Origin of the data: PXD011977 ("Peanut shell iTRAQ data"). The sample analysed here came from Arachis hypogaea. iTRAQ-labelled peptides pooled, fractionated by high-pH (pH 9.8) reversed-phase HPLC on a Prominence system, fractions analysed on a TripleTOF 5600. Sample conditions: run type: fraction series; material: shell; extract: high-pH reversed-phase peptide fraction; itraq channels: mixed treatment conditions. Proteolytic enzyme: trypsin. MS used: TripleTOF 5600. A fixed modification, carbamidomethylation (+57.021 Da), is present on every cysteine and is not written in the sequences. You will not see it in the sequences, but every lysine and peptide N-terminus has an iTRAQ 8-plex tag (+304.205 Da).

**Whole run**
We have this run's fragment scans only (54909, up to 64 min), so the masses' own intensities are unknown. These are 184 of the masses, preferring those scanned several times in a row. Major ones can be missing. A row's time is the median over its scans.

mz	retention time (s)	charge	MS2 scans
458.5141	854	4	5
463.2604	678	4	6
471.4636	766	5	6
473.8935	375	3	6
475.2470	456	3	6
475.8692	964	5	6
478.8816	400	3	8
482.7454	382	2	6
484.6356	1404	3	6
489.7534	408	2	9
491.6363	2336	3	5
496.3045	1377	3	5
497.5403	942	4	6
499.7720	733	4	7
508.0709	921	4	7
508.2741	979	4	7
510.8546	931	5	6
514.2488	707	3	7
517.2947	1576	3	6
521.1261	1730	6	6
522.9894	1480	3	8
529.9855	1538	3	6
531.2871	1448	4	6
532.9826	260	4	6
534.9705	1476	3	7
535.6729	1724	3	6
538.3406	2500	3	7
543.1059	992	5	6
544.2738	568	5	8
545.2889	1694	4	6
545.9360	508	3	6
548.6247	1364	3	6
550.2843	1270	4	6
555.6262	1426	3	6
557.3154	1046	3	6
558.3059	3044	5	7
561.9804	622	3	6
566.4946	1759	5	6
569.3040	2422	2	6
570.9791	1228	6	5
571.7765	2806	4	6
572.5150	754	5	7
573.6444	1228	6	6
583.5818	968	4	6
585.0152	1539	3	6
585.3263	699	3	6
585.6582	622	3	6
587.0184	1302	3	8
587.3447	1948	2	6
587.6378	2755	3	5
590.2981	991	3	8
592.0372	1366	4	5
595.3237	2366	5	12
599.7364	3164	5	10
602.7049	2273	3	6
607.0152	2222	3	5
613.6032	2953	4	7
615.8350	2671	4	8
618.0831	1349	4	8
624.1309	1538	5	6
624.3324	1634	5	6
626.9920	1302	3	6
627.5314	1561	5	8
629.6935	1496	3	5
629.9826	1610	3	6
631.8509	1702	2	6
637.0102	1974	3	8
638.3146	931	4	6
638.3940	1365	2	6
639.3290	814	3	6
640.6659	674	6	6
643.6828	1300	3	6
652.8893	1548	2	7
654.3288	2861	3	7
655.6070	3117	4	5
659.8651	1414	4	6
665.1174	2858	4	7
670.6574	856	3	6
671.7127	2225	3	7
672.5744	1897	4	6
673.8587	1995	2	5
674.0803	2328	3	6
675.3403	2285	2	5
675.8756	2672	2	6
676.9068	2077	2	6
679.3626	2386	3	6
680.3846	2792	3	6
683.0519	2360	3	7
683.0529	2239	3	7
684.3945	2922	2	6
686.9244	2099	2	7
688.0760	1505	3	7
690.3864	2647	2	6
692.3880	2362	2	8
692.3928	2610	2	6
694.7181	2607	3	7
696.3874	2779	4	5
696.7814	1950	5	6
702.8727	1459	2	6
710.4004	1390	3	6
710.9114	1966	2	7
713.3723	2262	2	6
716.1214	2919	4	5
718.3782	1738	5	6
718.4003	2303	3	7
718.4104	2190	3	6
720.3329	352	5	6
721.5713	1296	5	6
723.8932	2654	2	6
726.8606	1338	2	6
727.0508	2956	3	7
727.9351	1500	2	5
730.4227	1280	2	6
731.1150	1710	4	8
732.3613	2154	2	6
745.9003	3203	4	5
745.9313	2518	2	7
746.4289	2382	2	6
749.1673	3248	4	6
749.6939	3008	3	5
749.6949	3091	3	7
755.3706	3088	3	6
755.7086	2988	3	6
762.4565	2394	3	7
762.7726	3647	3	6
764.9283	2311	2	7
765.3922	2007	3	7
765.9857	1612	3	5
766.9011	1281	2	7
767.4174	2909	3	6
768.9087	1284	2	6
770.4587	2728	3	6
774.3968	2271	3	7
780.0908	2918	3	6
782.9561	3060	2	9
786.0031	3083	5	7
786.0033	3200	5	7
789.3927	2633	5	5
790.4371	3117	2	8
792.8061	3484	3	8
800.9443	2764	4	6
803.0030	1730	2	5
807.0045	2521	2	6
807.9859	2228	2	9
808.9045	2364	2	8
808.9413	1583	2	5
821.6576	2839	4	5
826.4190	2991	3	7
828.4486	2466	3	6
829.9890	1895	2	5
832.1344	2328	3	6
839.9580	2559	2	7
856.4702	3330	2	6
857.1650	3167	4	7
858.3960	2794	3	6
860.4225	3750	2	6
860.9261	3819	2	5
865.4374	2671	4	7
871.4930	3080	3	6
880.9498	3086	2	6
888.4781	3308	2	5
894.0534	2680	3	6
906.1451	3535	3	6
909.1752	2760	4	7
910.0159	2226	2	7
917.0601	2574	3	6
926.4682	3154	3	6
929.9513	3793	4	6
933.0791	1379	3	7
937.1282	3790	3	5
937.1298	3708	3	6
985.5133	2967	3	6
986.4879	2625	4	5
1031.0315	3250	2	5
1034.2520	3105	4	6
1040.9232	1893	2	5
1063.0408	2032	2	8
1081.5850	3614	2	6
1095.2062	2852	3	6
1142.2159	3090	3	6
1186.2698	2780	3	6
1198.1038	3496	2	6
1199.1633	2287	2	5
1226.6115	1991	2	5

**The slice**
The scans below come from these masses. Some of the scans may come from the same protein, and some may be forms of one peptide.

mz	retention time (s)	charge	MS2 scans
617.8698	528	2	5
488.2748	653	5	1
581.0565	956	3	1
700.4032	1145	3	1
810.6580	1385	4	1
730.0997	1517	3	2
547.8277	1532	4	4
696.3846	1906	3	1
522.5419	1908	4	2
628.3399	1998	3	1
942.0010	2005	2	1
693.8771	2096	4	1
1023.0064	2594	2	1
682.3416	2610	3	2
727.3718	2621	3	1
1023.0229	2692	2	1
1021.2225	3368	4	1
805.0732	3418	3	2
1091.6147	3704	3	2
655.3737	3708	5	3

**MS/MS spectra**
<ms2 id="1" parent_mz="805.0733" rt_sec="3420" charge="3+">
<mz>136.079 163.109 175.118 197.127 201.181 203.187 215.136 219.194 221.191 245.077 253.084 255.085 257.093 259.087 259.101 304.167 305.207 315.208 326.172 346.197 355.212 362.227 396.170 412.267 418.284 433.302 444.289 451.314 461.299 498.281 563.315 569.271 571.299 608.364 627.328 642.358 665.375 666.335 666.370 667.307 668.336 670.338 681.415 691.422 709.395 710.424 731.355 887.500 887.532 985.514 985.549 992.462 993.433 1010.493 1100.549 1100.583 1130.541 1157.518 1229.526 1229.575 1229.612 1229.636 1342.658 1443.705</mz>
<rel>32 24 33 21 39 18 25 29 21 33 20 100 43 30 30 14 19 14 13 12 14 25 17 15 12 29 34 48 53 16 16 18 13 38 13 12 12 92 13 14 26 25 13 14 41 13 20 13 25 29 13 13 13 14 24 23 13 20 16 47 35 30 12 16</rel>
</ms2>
Likeliest peptide: FQELFRSAARDCVPQER [uncertain, 40%]
From: Pectinesterase inhibitor domain-containing protein (Ahy_A07g034460, A0A445CBW1), if the peptide is right
Marked peaks:
m/z 175.118: y1
m/z 304.167: y2
m/z 563.315: b6++
m/z 642.358: b8++
m/z 709.395: b3
m/z 1130.541: y9

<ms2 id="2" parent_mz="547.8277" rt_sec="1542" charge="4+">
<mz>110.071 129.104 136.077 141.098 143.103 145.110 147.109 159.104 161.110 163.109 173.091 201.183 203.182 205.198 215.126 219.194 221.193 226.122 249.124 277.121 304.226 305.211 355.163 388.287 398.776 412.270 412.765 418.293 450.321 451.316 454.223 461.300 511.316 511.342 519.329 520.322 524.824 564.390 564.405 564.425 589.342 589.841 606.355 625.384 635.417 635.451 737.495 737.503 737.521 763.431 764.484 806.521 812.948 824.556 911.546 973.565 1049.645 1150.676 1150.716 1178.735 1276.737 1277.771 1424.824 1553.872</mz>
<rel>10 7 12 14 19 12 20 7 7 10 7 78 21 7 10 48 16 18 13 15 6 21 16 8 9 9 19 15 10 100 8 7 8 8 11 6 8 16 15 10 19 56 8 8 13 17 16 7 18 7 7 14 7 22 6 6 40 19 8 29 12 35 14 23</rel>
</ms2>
Likeliest peptide: KSPQEVFEALK [secure, 99%]
From: phosphoenolpyruvate carboxylase (Ahy_B03g066319, A0A445A3P9)
Marked peaks:
m/z 305.211: intact tag
m/z 451.316: y1
m/z 461.300: b3++
m/z 564.405: y2
m/z 635.451: y3
m/z 737.521: b1
m/z 764.484: y4
m/z 806.521: b2-H2O
m/z 812.948: b9++
m/z 824.556: b2
m/z 911.546: y5
m/z 1049.645: b4
m/z 1277.771: b6
m/z 1424.824: b7
m/z 1553.872: b8

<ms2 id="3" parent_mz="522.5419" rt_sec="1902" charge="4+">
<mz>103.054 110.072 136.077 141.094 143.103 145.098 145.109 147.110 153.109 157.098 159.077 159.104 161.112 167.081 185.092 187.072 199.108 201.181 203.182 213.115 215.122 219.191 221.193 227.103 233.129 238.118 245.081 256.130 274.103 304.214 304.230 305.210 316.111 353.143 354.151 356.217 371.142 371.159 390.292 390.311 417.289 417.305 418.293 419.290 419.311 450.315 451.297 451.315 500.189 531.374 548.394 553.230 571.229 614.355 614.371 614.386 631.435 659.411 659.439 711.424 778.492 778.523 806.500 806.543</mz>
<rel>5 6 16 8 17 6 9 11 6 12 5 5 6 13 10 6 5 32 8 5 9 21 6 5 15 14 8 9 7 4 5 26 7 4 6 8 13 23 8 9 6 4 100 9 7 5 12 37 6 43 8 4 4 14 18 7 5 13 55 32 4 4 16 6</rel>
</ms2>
Likeliest peptide: LLQFPSADEAPYK [secure, 99%]
From: 5-oxoprolinase (Ahy_B10g101217, A0A444WYV4)
Marked peaks:
m/z 136.077: Y immonium
m/z 274.103: internal SAD
m/z 305.210: intact tag
m/z 316.111: internal ADE
m/z 356.217: y3++
m/z 390.292: a1
m/z 418.293: b1
m/z 451.315: y1
m/z 531.374: b2
m/z 571.229: internal PSADEA
m/z 614.371: y2
m/z 631.435: a3
m/z 659.439: b3
m/z 711.424: y3
m/z 806.500: b4

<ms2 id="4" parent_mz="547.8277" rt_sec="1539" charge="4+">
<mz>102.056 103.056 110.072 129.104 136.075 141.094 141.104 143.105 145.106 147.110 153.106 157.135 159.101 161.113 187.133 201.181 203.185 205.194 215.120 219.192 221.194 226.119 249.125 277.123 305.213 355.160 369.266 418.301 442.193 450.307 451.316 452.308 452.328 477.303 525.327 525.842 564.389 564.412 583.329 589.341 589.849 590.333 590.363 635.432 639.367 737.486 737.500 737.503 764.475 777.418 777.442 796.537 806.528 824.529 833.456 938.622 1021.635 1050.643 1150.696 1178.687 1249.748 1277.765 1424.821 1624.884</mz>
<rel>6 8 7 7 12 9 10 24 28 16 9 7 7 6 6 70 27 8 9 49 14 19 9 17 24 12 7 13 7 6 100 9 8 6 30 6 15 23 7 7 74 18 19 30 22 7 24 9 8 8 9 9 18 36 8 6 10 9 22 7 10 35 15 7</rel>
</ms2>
Same precursor as scan 2 and at about the same time. Recurring here: scan 2's b1, b6, b7, y1, y2 and y4.
Likeliest peptide: KSPQEVFEALK [secure, 99%]
From: phosphoenolpyruvate carboxylase (Ahy_B03g066319, A0A445A3P9)
Marked peaks:
m/z 102.056: E immonium
m/z 355.160: internal PQE
m/z 369.266: b1++
m/z 451.316: y1
m/z 525.327: b4++
m/z 564.412: y2
m/z 589.849: b5++
m/z 635.432: y3
m/z 737.503: b1
m/z 764.475: y4
m/z 777.442: b8++
m/z 796.537: a2
m/z 806.528: b2-H2O
m/z 824.529: b2
m/z 1150.696: a5
m/z 1178.687: b5
m/z 1277.765: b6
m/z 1424.821: b7
m/z 1624.884: b9

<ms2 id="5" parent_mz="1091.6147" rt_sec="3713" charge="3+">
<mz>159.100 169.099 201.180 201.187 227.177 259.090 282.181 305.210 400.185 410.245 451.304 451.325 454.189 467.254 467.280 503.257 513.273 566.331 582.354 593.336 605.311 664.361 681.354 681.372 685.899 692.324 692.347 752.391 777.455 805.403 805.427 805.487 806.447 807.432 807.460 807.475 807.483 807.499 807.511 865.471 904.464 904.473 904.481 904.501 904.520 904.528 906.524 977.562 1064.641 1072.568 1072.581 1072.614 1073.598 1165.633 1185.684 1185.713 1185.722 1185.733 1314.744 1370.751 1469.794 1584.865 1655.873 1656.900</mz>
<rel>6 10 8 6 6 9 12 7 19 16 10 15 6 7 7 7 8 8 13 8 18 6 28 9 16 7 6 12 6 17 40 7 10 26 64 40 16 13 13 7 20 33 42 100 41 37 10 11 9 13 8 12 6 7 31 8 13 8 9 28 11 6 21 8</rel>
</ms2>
Likeliest peptide: NADSIVPAIQGVDALIILTSAVPQMK [secure, 99%]
From: NAD(P)-binding domain-containing protein (Ahy_A04g019770, A0A445DGI7)
Marked peaks:
m/z 282.181: internal PAI
m/z 305.210: intact tag
m/z 451.325: y1
m/z 582.354: y2
m/z 605.311: b3
m/z 692.347: b4
m/z 805.427: b5
m/z 807.475: y4
m/z 904.501: b6
m/z 906.524: y5
m/z 977.562: y6
m/z 1072.581: b8
m/z 1165.633: y8
m/z 1185.684: b9
m/z 1370.751: b11
m/z 1469.794: b12
m/z 1584.865: b13
m/z 1655.873: b14

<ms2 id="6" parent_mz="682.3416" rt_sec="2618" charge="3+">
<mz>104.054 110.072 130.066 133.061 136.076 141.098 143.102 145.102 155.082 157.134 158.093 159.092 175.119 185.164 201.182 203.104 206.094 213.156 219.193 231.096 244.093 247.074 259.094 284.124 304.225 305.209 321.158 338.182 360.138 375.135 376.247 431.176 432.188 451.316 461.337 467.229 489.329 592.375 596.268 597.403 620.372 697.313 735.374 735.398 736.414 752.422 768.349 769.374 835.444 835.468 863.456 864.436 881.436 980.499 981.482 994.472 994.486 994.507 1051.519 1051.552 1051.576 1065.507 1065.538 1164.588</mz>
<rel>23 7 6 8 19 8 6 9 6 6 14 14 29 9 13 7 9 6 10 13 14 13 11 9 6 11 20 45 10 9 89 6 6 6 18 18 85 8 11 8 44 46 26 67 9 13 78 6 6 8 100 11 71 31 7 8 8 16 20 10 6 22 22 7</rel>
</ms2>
Likeliest peptide: ALMDQMAVIATEEYR [secure, 99%]
From: phosphoenolpyruvate carboxylase (Ahy_B03g066319, A0A445A3P9)
Marked peaks:
m/z 104.054: M immonium
m/z 136.076: Y immonium
m/z 158.093: y1-NH3
m/z 175.119: y1
m/z 203.104: internal TE-CO
m/z 231.096: internal TE
m/z 244.093: internal DQ
m/z 247.074: internal MD
m/z 259.094: internal EE
m/z 305.209: intact tag
m/z 321.158: y2-NH3
m/z 338.182: y2
m/z 360.138: internal TEE
m/z 375.135: internal MDQ
m/z 376.247: b1
m/z 431.176: internal ATEE
m/z 461.337: a2
m/z 467.229: y3
m/z 489.329: b2
m/z 592.375: a3
m/z 596.268: y4
m/z 620.372: b3
m/z 697.313: y5
m/z 735.398: b4
m/z 768.349: y6
m/z 863.456: b5
m/z 881.436: y7
m/z 980.499: y8
m/z 994.507: b6
m/z 1051.552: y9
m/z 1065.538: b7
m/z 1164.588: b8

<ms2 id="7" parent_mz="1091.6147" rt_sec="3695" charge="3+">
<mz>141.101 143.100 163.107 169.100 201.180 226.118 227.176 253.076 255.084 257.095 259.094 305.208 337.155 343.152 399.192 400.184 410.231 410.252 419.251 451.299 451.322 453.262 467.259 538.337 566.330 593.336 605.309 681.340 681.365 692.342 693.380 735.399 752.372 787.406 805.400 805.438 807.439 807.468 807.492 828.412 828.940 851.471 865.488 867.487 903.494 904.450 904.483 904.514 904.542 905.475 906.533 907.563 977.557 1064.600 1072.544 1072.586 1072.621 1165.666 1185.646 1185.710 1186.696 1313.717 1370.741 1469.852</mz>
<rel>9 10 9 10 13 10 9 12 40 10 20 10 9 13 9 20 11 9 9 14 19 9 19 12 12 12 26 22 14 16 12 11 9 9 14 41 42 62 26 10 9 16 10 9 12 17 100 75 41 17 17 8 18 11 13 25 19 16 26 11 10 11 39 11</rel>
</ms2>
Same precursor as scan 5 and at about the same time. The peaks in common include that scan's b5, b6, b8, b11, y1, y4, y5 and y6.
Likeliest peptide: NADSIVPAIQGVDALIILTSAVPQMK [secure, 99%]
From: NAD(P)-binding domain-containing protein (Ahy_A04g019770, A0A445DGI7)
Marked peaks:
m/z 305.208: intact tag
m/z 419.251: b1
m/z 451.322: y1
m/z 467.259: internal PAIQG
m/z 566.330: internal PAIQGV
m/z 605.309: b3
m/z 692.342: b4
m/z 693.380: y3-NH3
m/z 787.406: b5-H2O
m/z 805.438: b5
m/z 807.468: y4
m/z 904.514: b6
m/z 906.533: y5
m/z 977.557: y6
m/z 1064.600: y7
m/z 1072.586: b8
m/z 1165.666: y8
m/z 1313.717: b10
m/z 1370.741: b11
m/z 1469.852: b12

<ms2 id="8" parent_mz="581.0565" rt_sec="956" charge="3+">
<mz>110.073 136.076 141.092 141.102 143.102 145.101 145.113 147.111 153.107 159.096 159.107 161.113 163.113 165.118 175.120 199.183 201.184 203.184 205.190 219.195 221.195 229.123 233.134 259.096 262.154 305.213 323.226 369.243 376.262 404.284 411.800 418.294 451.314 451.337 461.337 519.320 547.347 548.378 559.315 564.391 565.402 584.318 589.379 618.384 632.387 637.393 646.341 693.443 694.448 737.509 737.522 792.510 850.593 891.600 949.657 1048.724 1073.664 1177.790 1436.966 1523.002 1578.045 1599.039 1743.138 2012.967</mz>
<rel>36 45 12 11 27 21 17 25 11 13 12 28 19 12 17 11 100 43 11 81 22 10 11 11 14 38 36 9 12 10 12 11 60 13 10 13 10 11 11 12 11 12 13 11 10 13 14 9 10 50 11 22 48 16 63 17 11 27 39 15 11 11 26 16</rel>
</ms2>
Likeliest peptide: KLVVELK [secure, 99%]
From: phosphoenolpyruvate carboxylase (Ahy_B03g066319, A0A445A3P9)
Marked peaks:
m/z 305.213: intact tag
m/z 451.314: y1
m/z 564.391: y2
m/z 589.379: b5++
m/z 693.443: y3
m/z 737.509: b1
m/z 792.510: y4
m/z 850.593: b2
m/z 949.657: b3
m/z 1048.724: b4
m/z 1177.790: b5

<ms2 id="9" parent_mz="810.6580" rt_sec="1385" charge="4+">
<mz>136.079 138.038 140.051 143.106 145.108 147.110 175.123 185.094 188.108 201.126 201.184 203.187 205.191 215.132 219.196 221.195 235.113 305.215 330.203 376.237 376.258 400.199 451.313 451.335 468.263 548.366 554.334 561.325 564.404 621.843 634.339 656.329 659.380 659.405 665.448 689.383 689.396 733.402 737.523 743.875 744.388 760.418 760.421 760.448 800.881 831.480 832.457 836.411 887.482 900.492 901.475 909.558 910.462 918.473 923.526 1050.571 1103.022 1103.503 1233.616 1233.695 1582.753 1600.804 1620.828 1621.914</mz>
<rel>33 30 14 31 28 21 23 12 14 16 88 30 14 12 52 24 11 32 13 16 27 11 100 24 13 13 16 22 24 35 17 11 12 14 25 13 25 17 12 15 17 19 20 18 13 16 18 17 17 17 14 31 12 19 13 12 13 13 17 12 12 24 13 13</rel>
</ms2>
Likeliest peptide: KGDFADENNATTESDIEETLK [probable, 90%]
From: phosphoenolpyruvate carboxylase (Ahy_B03g066319, A0A445A3P9)
Marked peaks:
m/z 451.313: y1
m/z 564.404: y2
m/z 621.843: b6++
m/z 665.448: y3
m/z 737.523: b1
m/z 909.558: b3
m/z 923.526: y5

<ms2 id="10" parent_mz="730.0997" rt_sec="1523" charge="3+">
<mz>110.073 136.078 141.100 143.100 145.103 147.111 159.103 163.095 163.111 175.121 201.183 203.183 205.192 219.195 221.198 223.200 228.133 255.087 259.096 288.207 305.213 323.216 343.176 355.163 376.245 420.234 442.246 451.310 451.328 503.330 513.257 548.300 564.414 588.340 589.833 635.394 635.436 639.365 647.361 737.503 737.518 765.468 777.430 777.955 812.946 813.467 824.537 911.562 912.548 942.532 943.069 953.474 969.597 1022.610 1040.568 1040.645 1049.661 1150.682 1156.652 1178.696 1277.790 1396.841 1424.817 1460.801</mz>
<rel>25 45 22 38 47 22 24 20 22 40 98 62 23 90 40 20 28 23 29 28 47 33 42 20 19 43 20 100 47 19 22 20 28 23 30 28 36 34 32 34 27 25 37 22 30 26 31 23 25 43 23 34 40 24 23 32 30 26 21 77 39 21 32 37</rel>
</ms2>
The same neutral mass as scan 2, in a different charge state and at about the same time. Shared peaks include scan 2's b2, b4, b6, b7, b9++, y1, y3 and y5.
Likeliest peptide: KSPQEVFEALK [favoured, 75%]; alternatively KSPQELFDALK [outside chance, 25%]
From: phosphoenolpyruvate carboxylase (Ahy_B03g066319, A0A445A3P9), if the peptide is right
Marked peaks for the first candidate:
m/z 305.213: intact tag
m/z 451.310: y1
m/z 635.436: y3
m/z 737.518: b1
m/z 777.430: b8++
m/z 812.946: b9++
m/z 824.537: b2
m/z 911.562: y5
m/z 1049.661: b4
m/z 1178.696: b5
m/z 1277.790: b6
m/z 1396.841: a7
m/z 1424.817: b7

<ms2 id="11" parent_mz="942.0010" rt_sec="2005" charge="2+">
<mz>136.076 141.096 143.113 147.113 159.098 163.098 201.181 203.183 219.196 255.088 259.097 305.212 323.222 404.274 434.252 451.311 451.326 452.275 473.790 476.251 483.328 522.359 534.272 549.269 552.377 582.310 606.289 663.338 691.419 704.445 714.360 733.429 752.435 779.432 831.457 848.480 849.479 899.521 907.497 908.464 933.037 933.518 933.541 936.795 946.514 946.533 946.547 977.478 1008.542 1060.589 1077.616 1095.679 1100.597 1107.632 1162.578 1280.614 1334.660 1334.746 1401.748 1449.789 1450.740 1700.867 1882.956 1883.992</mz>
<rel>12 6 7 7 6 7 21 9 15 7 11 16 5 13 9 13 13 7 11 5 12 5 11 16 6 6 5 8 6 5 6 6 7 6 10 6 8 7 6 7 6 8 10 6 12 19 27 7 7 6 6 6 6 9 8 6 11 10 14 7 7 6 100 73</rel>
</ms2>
Likeliest peptide: EDNIVTQTYLNLR [probable, 90%]
From: 5-oxoprolinase (Ahy_B10g101217, A0A444WYV4)
Marked peaks:
m/z 136.076: Y immonium
m/z 305.212: intact tag
m/z 434.252: b1
m/z 663.338: b3
m/z 779.432: y6
m/z 907.497: y7
m/z 1008.542: y8
m/z 1107.632: y9
m/z 1334.746: y11
m/z 1449.789: y12

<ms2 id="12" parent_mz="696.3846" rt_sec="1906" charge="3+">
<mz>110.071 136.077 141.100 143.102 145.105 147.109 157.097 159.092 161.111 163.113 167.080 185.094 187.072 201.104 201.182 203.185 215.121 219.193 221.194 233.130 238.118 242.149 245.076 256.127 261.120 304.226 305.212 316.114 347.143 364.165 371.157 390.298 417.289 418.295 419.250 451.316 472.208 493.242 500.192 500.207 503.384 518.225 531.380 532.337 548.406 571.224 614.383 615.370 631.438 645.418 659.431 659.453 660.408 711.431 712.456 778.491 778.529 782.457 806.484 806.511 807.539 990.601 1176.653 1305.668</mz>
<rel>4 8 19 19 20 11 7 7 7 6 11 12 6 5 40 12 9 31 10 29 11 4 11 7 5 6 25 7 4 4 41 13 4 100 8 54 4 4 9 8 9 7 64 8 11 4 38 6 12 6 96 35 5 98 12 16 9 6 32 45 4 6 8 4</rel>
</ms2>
Same neutral mass as scan 3, at another charge and at about the same time. The peaks in common include that scan's b1, b2, b3, b4, y1, y2 and y3.
Likeliest peptide: LLQFPSADEAPYK [secure, 99%]
From: 5-oxoprolinase (Ahy_B10g101217, A0A444WYV4)
Marked peaks:
m/z 136.077: Y immonium
m/z 187.072: internal AD
m/z 238.118: internal PSA-H2O
m/z 242.149: internal LQ
m/z 245.076: internal DE
m/z 256.127: internal PSA
m/z 305.212: intact tag
m/z 316.114: internal ADE
m/z 371.157: internal PSAD
m/z 390.298: a1
m/z 418.295: b1
m/z 451.316: y1
m/z 503.384: a2
m/z 531.380: b2
m/z 614.383: y2
m/z 631.438: a3
m/z 659.431: b3
m/z 711.431: y3
m/z 782.457: y4
m/z 806.511: b4
m/z 990.601: b6
m/z 1176.653: b8

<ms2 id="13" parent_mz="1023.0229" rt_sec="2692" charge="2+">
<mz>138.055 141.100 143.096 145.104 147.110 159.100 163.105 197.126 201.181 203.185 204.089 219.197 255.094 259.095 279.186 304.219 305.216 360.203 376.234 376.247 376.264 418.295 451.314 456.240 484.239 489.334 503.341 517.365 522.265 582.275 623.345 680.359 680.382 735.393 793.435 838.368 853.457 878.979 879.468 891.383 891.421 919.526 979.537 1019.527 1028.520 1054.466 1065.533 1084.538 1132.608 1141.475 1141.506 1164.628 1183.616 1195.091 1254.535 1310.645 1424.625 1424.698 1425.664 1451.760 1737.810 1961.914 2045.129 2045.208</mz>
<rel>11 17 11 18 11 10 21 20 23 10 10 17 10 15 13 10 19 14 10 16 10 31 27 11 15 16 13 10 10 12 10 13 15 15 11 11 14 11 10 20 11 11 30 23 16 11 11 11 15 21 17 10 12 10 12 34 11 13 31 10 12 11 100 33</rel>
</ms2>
The same neutral mass as scan 6, in a different charge state. Recurring here: scan 6's b1, b2, b4 and b7.
Likeliest peptide: ALMDQMAVIATEEYR [probable, 90%]
From: phosphoenolpyruvate carboxylase (Ahy_B03g066319, A0A445A3P9)
Marked peaks:
m/z 376.247: b1
m/z 489.334: b2
m/z 735.393: b4
m/z 1065.533: b7
m/z 1164.628: b8
m/z 1310.645: y11
m/z 1425.664: y12

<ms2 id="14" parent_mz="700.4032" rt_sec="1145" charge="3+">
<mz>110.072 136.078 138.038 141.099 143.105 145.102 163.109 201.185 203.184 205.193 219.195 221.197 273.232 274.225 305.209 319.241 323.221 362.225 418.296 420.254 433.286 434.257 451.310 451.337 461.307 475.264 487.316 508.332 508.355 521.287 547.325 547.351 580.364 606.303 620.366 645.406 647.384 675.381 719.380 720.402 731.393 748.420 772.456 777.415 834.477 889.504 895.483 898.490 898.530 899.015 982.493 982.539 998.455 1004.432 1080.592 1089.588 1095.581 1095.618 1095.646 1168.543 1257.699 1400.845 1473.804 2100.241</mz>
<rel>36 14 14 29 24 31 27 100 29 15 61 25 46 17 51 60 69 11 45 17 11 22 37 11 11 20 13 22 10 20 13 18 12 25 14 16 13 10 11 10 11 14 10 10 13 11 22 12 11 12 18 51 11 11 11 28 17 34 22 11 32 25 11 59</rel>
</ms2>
Likeliest peptide: no peptide assigned

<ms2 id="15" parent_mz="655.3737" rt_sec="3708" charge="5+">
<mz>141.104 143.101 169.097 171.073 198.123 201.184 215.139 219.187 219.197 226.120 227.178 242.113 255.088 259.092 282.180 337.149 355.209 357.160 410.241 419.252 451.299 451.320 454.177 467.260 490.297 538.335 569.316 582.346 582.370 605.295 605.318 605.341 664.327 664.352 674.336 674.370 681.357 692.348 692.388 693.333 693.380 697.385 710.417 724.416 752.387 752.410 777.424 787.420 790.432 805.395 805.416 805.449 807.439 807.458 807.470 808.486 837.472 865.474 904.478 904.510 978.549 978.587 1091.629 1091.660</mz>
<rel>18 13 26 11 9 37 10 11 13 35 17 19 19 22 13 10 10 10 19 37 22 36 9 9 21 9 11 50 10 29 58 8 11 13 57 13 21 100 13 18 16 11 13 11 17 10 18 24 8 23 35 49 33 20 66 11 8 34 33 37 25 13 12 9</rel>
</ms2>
Same neutral mass as scan 5, at another charge and at about the same time. Recurring here: scan 5's b3, b4, b6, y1 and y4.
Likeliest peptide: NADSIVPAIQGVDALIILTSAVPQMK [probable, 90%]
From: NAD(P)-binding domain-containing protein (Ahy_A04g019770, A0A445DGI7)
Marked peaks:
m/z 282.180: internal PAI
m/z 357.160: internal PQM
m/z 410.241: internal PAIQ
m/z 419.252: b1
m/z 451.320: y1
m/z 467.260: internal PAIQG
m/z 490.297: b2
m/z 582.370: y2
m/z 605.318: b3
m/z 674.336: b4-H2O
m/z 692.348: b4
m/z 693.380: y3-NH3
m/z 710.417: y3
m/z 787.420: b5-H2O
m/z 790.432: y4-NH3
m/z 805.449: b5
m/z 807.470: y4
m/z 904.510: b6
m/z 1091.629: prec+++

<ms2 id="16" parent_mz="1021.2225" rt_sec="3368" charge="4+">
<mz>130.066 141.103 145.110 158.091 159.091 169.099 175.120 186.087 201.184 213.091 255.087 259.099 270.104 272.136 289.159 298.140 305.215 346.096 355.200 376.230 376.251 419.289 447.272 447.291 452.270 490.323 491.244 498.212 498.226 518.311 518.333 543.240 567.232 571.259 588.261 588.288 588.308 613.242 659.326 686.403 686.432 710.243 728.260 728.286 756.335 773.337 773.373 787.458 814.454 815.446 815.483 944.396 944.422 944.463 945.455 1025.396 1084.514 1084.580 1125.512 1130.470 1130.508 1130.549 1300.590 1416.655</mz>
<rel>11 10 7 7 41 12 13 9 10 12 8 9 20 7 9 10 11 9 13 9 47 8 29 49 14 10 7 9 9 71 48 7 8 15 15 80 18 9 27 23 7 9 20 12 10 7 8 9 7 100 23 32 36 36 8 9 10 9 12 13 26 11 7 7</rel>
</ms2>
Likeliest peptide: AAAPAEPDGLDDDLVNAWAANLGDDGLWGNNAPAMNR [probable, 90%]
From: SH3 domain-containing protein (Ahy_B03g064569, A0A444ZZW2)
Marked peaks:
m/z 158.091: y1-NH3
m/z 159.091: W immonium
m/z 175.120: y1
m/z 186.087: internal NA
m/z 272.136: y2-NH3
m/z 289.159: y2
m/z 298.140: internal PAE
m/z 376.251: b1
m/z 419.289: a2
m/z 447.291: b2
m/z 490.323: a3
m/z 491.244: y4
m/z 518.333: b3
m/z 571.259: y5-NH3
m/z 588.288: y5
m/z 613.242: internal PDGLDD
m/z 659.326: y6
m/z 686.403: b5
m/z 756.335: y7-NH3
m/z 773.373: y7
m/z 787.458: a6
m/z 815.446: b6
m/z 944.422: y9
m/z 1130.508: y10
m/z 1300.590: y12

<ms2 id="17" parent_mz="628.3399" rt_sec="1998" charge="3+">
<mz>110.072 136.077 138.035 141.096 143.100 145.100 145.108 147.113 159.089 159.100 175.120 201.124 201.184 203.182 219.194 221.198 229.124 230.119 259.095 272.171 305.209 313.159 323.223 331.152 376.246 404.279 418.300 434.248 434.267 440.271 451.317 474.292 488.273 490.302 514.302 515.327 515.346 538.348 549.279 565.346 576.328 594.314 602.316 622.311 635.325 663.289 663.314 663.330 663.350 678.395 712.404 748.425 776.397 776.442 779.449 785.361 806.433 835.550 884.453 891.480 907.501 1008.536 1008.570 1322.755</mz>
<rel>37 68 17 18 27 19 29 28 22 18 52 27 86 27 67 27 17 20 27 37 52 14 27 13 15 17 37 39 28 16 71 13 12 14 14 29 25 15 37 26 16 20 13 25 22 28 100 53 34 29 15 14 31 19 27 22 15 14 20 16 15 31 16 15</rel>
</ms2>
The same neutral mass as scan 11, in a different charge state and at about the same time. Shared peaks include that scan's b1, b3, y6, y7 and y8.
Likeliest peptide: EDNIVTQTYLNLR [secure, 99%]
From: 5-oxoprolinase (Ahy_B10g101217, A0A444WYV4)
Marked peaks:
m/z 136.077: Y immonium
m/z 175.120: y1
m/z 305.209: intact tag
m/z 434.248: b1
m/z 515.327: y4
m/z 549.279: b2
m/z 635.325: a3
m/z 663.330: b3
m/z 678.395: y5
m/z 776.397: b4
m/z 779.449: y6
m/z 907.501: y7
m/z 1008.536: y8

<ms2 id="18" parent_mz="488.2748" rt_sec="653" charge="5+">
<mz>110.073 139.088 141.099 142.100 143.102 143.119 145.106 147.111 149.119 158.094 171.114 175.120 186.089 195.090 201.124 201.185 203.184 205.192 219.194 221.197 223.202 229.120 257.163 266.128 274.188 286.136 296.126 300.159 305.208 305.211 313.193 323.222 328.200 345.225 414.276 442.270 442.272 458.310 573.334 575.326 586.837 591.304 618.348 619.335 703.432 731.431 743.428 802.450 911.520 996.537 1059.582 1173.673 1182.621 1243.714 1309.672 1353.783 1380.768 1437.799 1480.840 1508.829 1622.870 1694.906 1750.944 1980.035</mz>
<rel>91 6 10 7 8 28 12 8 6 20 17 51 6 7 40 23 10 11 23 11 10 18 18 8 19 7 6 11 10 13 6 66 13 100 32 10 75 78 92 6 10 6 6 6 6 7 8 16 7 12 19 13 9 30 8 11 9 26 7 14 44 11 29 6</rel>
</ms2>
Likeliest peptide: HAQPGGALLDVLHLHDVLAR picked at isotope +1 [uncertain, 40%]
From: SH3 domain-containing protein (Ahy_B03g064569, A0A444ZZW2), if the peptide is right
Marked peaks:
m/z 110.073: H immonium
m/z 158.094: y1-NH3
m/z 175.120: y1
m/z 186.089: internal GGA
m/z 257.163: b2++
m/z 305.211: intact tag
m/z 414.276: a1
m/z 442.272: b1
m/z 458.310: y4
m/z 573.334: y5
m/z 586.837: y10++

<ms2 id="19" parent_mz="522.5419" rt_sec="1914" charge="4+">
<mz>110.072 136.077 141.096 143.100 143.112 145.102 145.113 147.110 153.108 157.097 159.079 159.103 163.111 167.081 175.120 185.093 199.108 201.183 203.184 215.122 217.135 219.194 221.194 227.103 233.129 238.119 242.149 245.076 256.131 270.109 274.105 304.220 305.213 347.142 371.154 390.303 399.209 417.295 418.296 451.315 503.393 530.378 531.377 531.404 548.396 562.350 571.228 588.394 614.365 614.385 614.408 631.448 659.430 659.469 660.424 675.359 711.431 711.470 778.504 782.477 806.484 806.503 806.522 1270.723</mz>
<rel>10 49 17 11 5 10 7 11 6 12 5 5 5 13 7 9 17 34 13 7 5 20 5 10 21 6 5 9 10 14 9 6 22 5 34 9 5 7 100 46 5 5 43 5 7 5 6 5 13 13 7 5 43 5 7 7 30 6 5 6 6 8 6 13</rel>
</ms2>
The same precursor as scan 3 and at about the same time. The peaks in common include scan 3's b1, b2, b3, b4, y1, y2 and y3.
Likeliest peptide: LLQFPSADEAPYK [secure, 99%]
From: 5-oxoprolinase (Ahy_B10g101217, A0A444WYV4)
Marked peaks:
m/z 136.077: Y immonium
m/z 242.149: internal LQ
m/z 245.076: internal DE
m/z 305.213: intact tag
m/z 371.154: internal PSAD
m/z 390.303: a1
m/z 418.296: b1
m/z 451.315: y1
m/z 531.377: b2
m/z 614.385: y2
m/z 631.448: a3
m/z 659.430: b3
m/z 711.431: y3
m/z 778.504: a4
m/z 782.477: y4
m/z 806.503: b4

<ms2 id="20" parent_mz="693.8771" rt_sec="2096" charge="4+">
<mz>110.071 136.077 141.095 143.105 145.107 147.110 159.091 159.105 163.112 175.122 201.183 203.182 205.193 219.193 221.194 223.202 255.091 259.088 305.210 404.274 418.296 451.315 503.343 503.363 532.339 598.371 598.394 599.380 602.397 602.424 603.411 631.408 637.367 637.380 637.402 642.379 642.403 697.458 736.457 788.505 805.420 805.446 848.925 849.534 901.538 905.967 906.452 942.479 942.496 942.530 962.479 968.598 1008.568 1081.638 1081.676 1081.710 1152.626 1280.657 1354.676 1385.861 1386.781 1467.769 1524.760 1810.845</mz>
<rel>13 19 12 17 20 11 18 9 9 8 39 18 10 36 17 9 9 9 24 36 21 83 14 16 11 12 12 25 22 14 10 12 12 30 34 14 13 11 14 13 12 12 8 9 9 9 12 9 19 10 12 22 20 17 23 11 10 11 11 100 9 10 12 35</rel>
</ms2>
Likeliest peptide: GTDLNHPLN[Deamidated]SLGN[Deamidated]GNILVWK [probable, 90%]
From: NAD(P)-binding domain-containing protein (Ahy_A04g019770, A0A445DGI7)
Marked peaks:
m/z 110.071: H immonium
m/z 159.091: W immonium
m/z 305.210: intact tag
m/z 451.315: y1
m/z 637.402: y2
m/z 736.457: y3
m/z 805.446: b5
m/z 848.925: b14++
m/z 849.534: y4
m/z 942.496: b6
m/z 962.479: b16++
m/z 1152.626: b8
m/z 1354.676: b10
m/z 1467.769: b11

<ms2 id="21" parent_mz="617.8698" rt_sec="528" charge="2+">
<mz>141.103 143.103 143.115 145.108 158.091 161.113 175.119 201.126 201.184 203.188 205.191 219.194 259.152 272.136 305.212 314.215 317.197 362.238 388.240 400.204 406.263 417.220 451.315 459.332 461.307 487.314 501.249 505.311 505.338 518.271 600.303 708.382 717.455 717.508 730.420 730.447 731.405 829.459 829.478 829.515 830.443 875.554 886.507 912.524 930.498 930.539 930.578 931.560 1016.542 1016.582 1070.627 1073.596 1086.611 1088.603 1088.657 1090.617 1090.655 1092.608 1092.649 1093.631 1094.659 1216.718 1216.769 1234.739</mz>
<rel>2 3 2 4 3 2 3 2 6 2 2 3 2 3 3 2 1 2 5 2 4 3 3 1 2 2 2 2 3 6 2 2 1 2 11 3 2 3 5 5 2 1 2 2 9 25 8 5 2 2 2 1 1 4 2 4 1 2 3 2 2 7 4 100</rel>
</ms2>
Likeliest peptide: TVIVTGAGGR [uncertain, 50%]; alternatively TVLVTGAGGR [uncertain, 50%]
From: NAD(P)-binding domain-containing protein (Ahy_A04g019770, A0A445DGI7)
Marked peaks for the first candidate:
m/z 158.091: y1-NH3
m/z 175.119: y1
m/z 272.136: y3-NH3
m/z 305.212: intact tag
m/z 406.263: b1
m/z 417.220: y5
m/z 487.314: b2-H2O
m/z 501.249: y6-NH3
m/z 505.338: b2
m/z 518.271: y6
m/z 600.303: y7-NH3
m/z 730.420: y8
m/z 829.478: y9
m/z 875.554: b6
m/z 1234.739: prec

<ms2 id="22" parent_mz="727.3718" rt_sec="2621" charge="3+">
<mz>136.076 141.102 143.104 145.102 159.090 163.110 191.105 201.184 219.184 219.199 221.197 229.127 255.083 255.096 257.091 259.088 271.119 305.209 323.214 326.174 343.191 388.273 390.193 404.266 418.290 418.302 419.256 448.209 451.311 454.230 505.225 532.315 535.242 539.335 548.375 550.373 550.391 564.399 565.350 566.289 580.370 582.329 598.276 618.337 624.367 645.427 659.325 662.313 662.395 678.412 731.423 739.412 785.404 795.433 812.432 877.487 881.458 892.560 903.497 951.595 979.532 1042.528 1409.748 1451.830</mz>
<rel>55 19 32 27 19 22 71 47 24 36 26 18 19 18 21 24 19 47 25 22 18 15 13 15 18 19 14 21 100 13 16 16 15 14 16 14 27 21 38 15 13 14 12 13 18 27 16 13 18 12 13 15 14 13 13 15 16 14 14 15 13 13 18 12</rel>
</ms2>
Likeliest peptide: unidentified

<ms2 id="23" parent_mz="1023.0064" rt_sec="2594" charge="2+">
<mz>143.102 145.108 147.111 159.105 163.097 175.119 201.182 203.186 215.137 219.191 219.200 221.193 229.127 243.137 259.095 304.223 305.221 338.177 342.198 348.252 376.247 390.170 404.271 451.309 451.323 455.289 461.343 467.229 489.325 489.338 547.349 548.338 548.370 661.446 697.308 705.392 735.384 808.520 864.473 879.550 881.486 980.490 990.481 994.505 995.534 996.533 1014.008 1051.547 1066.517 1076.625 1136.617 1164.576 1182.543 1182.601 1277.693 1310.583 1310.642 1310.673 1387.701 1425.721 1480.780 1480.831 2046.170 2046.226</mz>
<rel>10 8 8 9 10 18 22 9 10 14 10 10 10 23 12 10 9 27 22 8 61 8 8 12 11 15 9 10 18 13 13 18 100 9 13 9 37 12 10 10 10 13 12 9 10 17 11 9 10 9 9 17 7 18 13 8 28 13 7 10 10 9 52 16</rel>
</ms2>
Same neutral mass as scan 6, in a different charge state and at about the same time. The peaks in common include that scan's b2, b6, y1, y2, y3, y5, y8 and y9.
Likeliest peptide: ALMDQMAVIATEEYR [secure, 99%]
From: phosphoenolpyruvate carboxylase (Ahy_B03g066319, A0A445A3P9)
Marked peaks:
m/z 175.119: y1
m/z 338.177: y2
m/z 348.252: a1
m/z 376.247: b1
m/z 461.343: a2
m/z 467.229: y3
m/z 489.338: b2
m/z 697.308: y5
m/z 980.490: y8
m/z 994.505: b6
m/z 1014.008: prec-H2O++
m/z 1051.547: y9
m/z 1164.576: y10-H2O
m/z 1182.601: y10
m/z 1277.693: b9
m/z 1310.642: y11

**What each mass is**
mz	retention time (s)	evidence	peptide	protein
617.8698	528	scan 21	TVIVTGAGGR (I or L uncertain)	NAD(P)-binding domain-containing protein (A0A445DGI7)
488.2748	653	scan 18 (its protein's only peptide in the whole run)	HAQPGGALLDVLHLHDVLAR picked at isotope +1 (only a guess)	SH3 domain-containing protein (A0A444ZZW2), if the peptide is right (rests on one peptide)
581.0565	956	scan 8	KLVVELK	phosphoenolpyruvate carboxylase (A0A445A3P9)
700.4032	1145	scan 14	unknown	-
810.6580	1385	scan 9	KGDFADENNATTESDIEETLK	phosphoenolpyruvate carboxylase (A0A445A3P9)
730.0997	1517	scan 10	KSPQEVFEALK (uncertain)	phosphoenolpyruvate carboxylase (A0A445A3P9), if the peptide is right
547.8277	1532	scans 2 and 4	KSPQEVFEALK	phosphoenolpyruvate carboxylase (A0A445A3P9)
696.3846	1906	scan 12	LLQFPSADEAPYK	5-oxoprolinase (A0A444WYV4)
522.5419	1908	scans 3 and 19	LLQFPSADEAPYK	5-oxoprolinase (A0A444WYV4)
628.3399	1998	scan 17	EDNIVTQTYLNLR	5-oxoprolinase (A0A444WYV4)
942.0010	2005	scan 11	EDNIVTQTYLNLR	5-oxoprolinase (A0A444WYV4)
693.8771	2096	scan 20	GTDLNHPLN[Deamidated]SLGN[Deamidated]GNILVWK	NAD(P)-binding domain-containing protein (A0A445DGI7)
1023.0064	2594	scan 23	ALMDQMAVIATEEYR	phosphoenolpyruvate carboxylase (A0A445A3P9)
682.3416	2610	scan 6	ALMDQMAVIATEEYR	phosphoenolpyruvate carboxylase (A0A445A3P9)
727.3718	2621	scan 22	unknown	-
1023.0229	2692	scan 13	ALMDQMAVIATEEYR	phosphoenolpyruvate carboxylase (A0A445A3P9)
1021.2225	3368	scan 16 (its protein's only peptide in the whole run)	AAAPAEPDGLDDDLVNAWAANLGDDGLWGNNAPAMNR	SH3 domain-containing protein (A0A444ZZW2) (rests on one peptide)
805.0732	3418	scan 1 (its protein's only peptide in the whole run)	FQELFRSAARDCVPQER (only a guess)	Pectinesterase inhibitor domain-containing protein (A0A445CBW1), if the peptide is right (rests on one peptide)
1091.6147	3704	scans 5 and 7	NADSIVPAIQGVDALIILTSAVPQMK	NAD(P)-binding domain-containing protein (A0A445DGI7)
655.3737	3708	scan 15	NADSIVPAIQGVDALIILTSAVPQMK	NAD(P)-binding domain-containing protein (A0A445DGI7)

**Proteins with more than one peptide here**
- Scans 2, 4, 6, 8, 9, 13 and 23: 4 peptides of phosphoenolpyruvate carboxylase (Ahy_B03g066319, A0A445A3P9). These scans cover residues 122-160 and 710-724 of its 966 residues. Scan 10 may belong here too.
- Scans 3, 11, 12, 17 and 19: 2 peptides of 5-oxoprolinase (Ahy_B10g101217, A0A444WYV4). These scans cover residues 578-590 and 903-915 of its 1271 residues.
- Scans 5, 7, 15, 20 and 21: 3 peptides of NAD(P)-binding domain-containing protein (Ahy_A04g019770, A0A445DGI7). These scans cover residues 70-79, 123-148 and 200-219 of its 826 residues.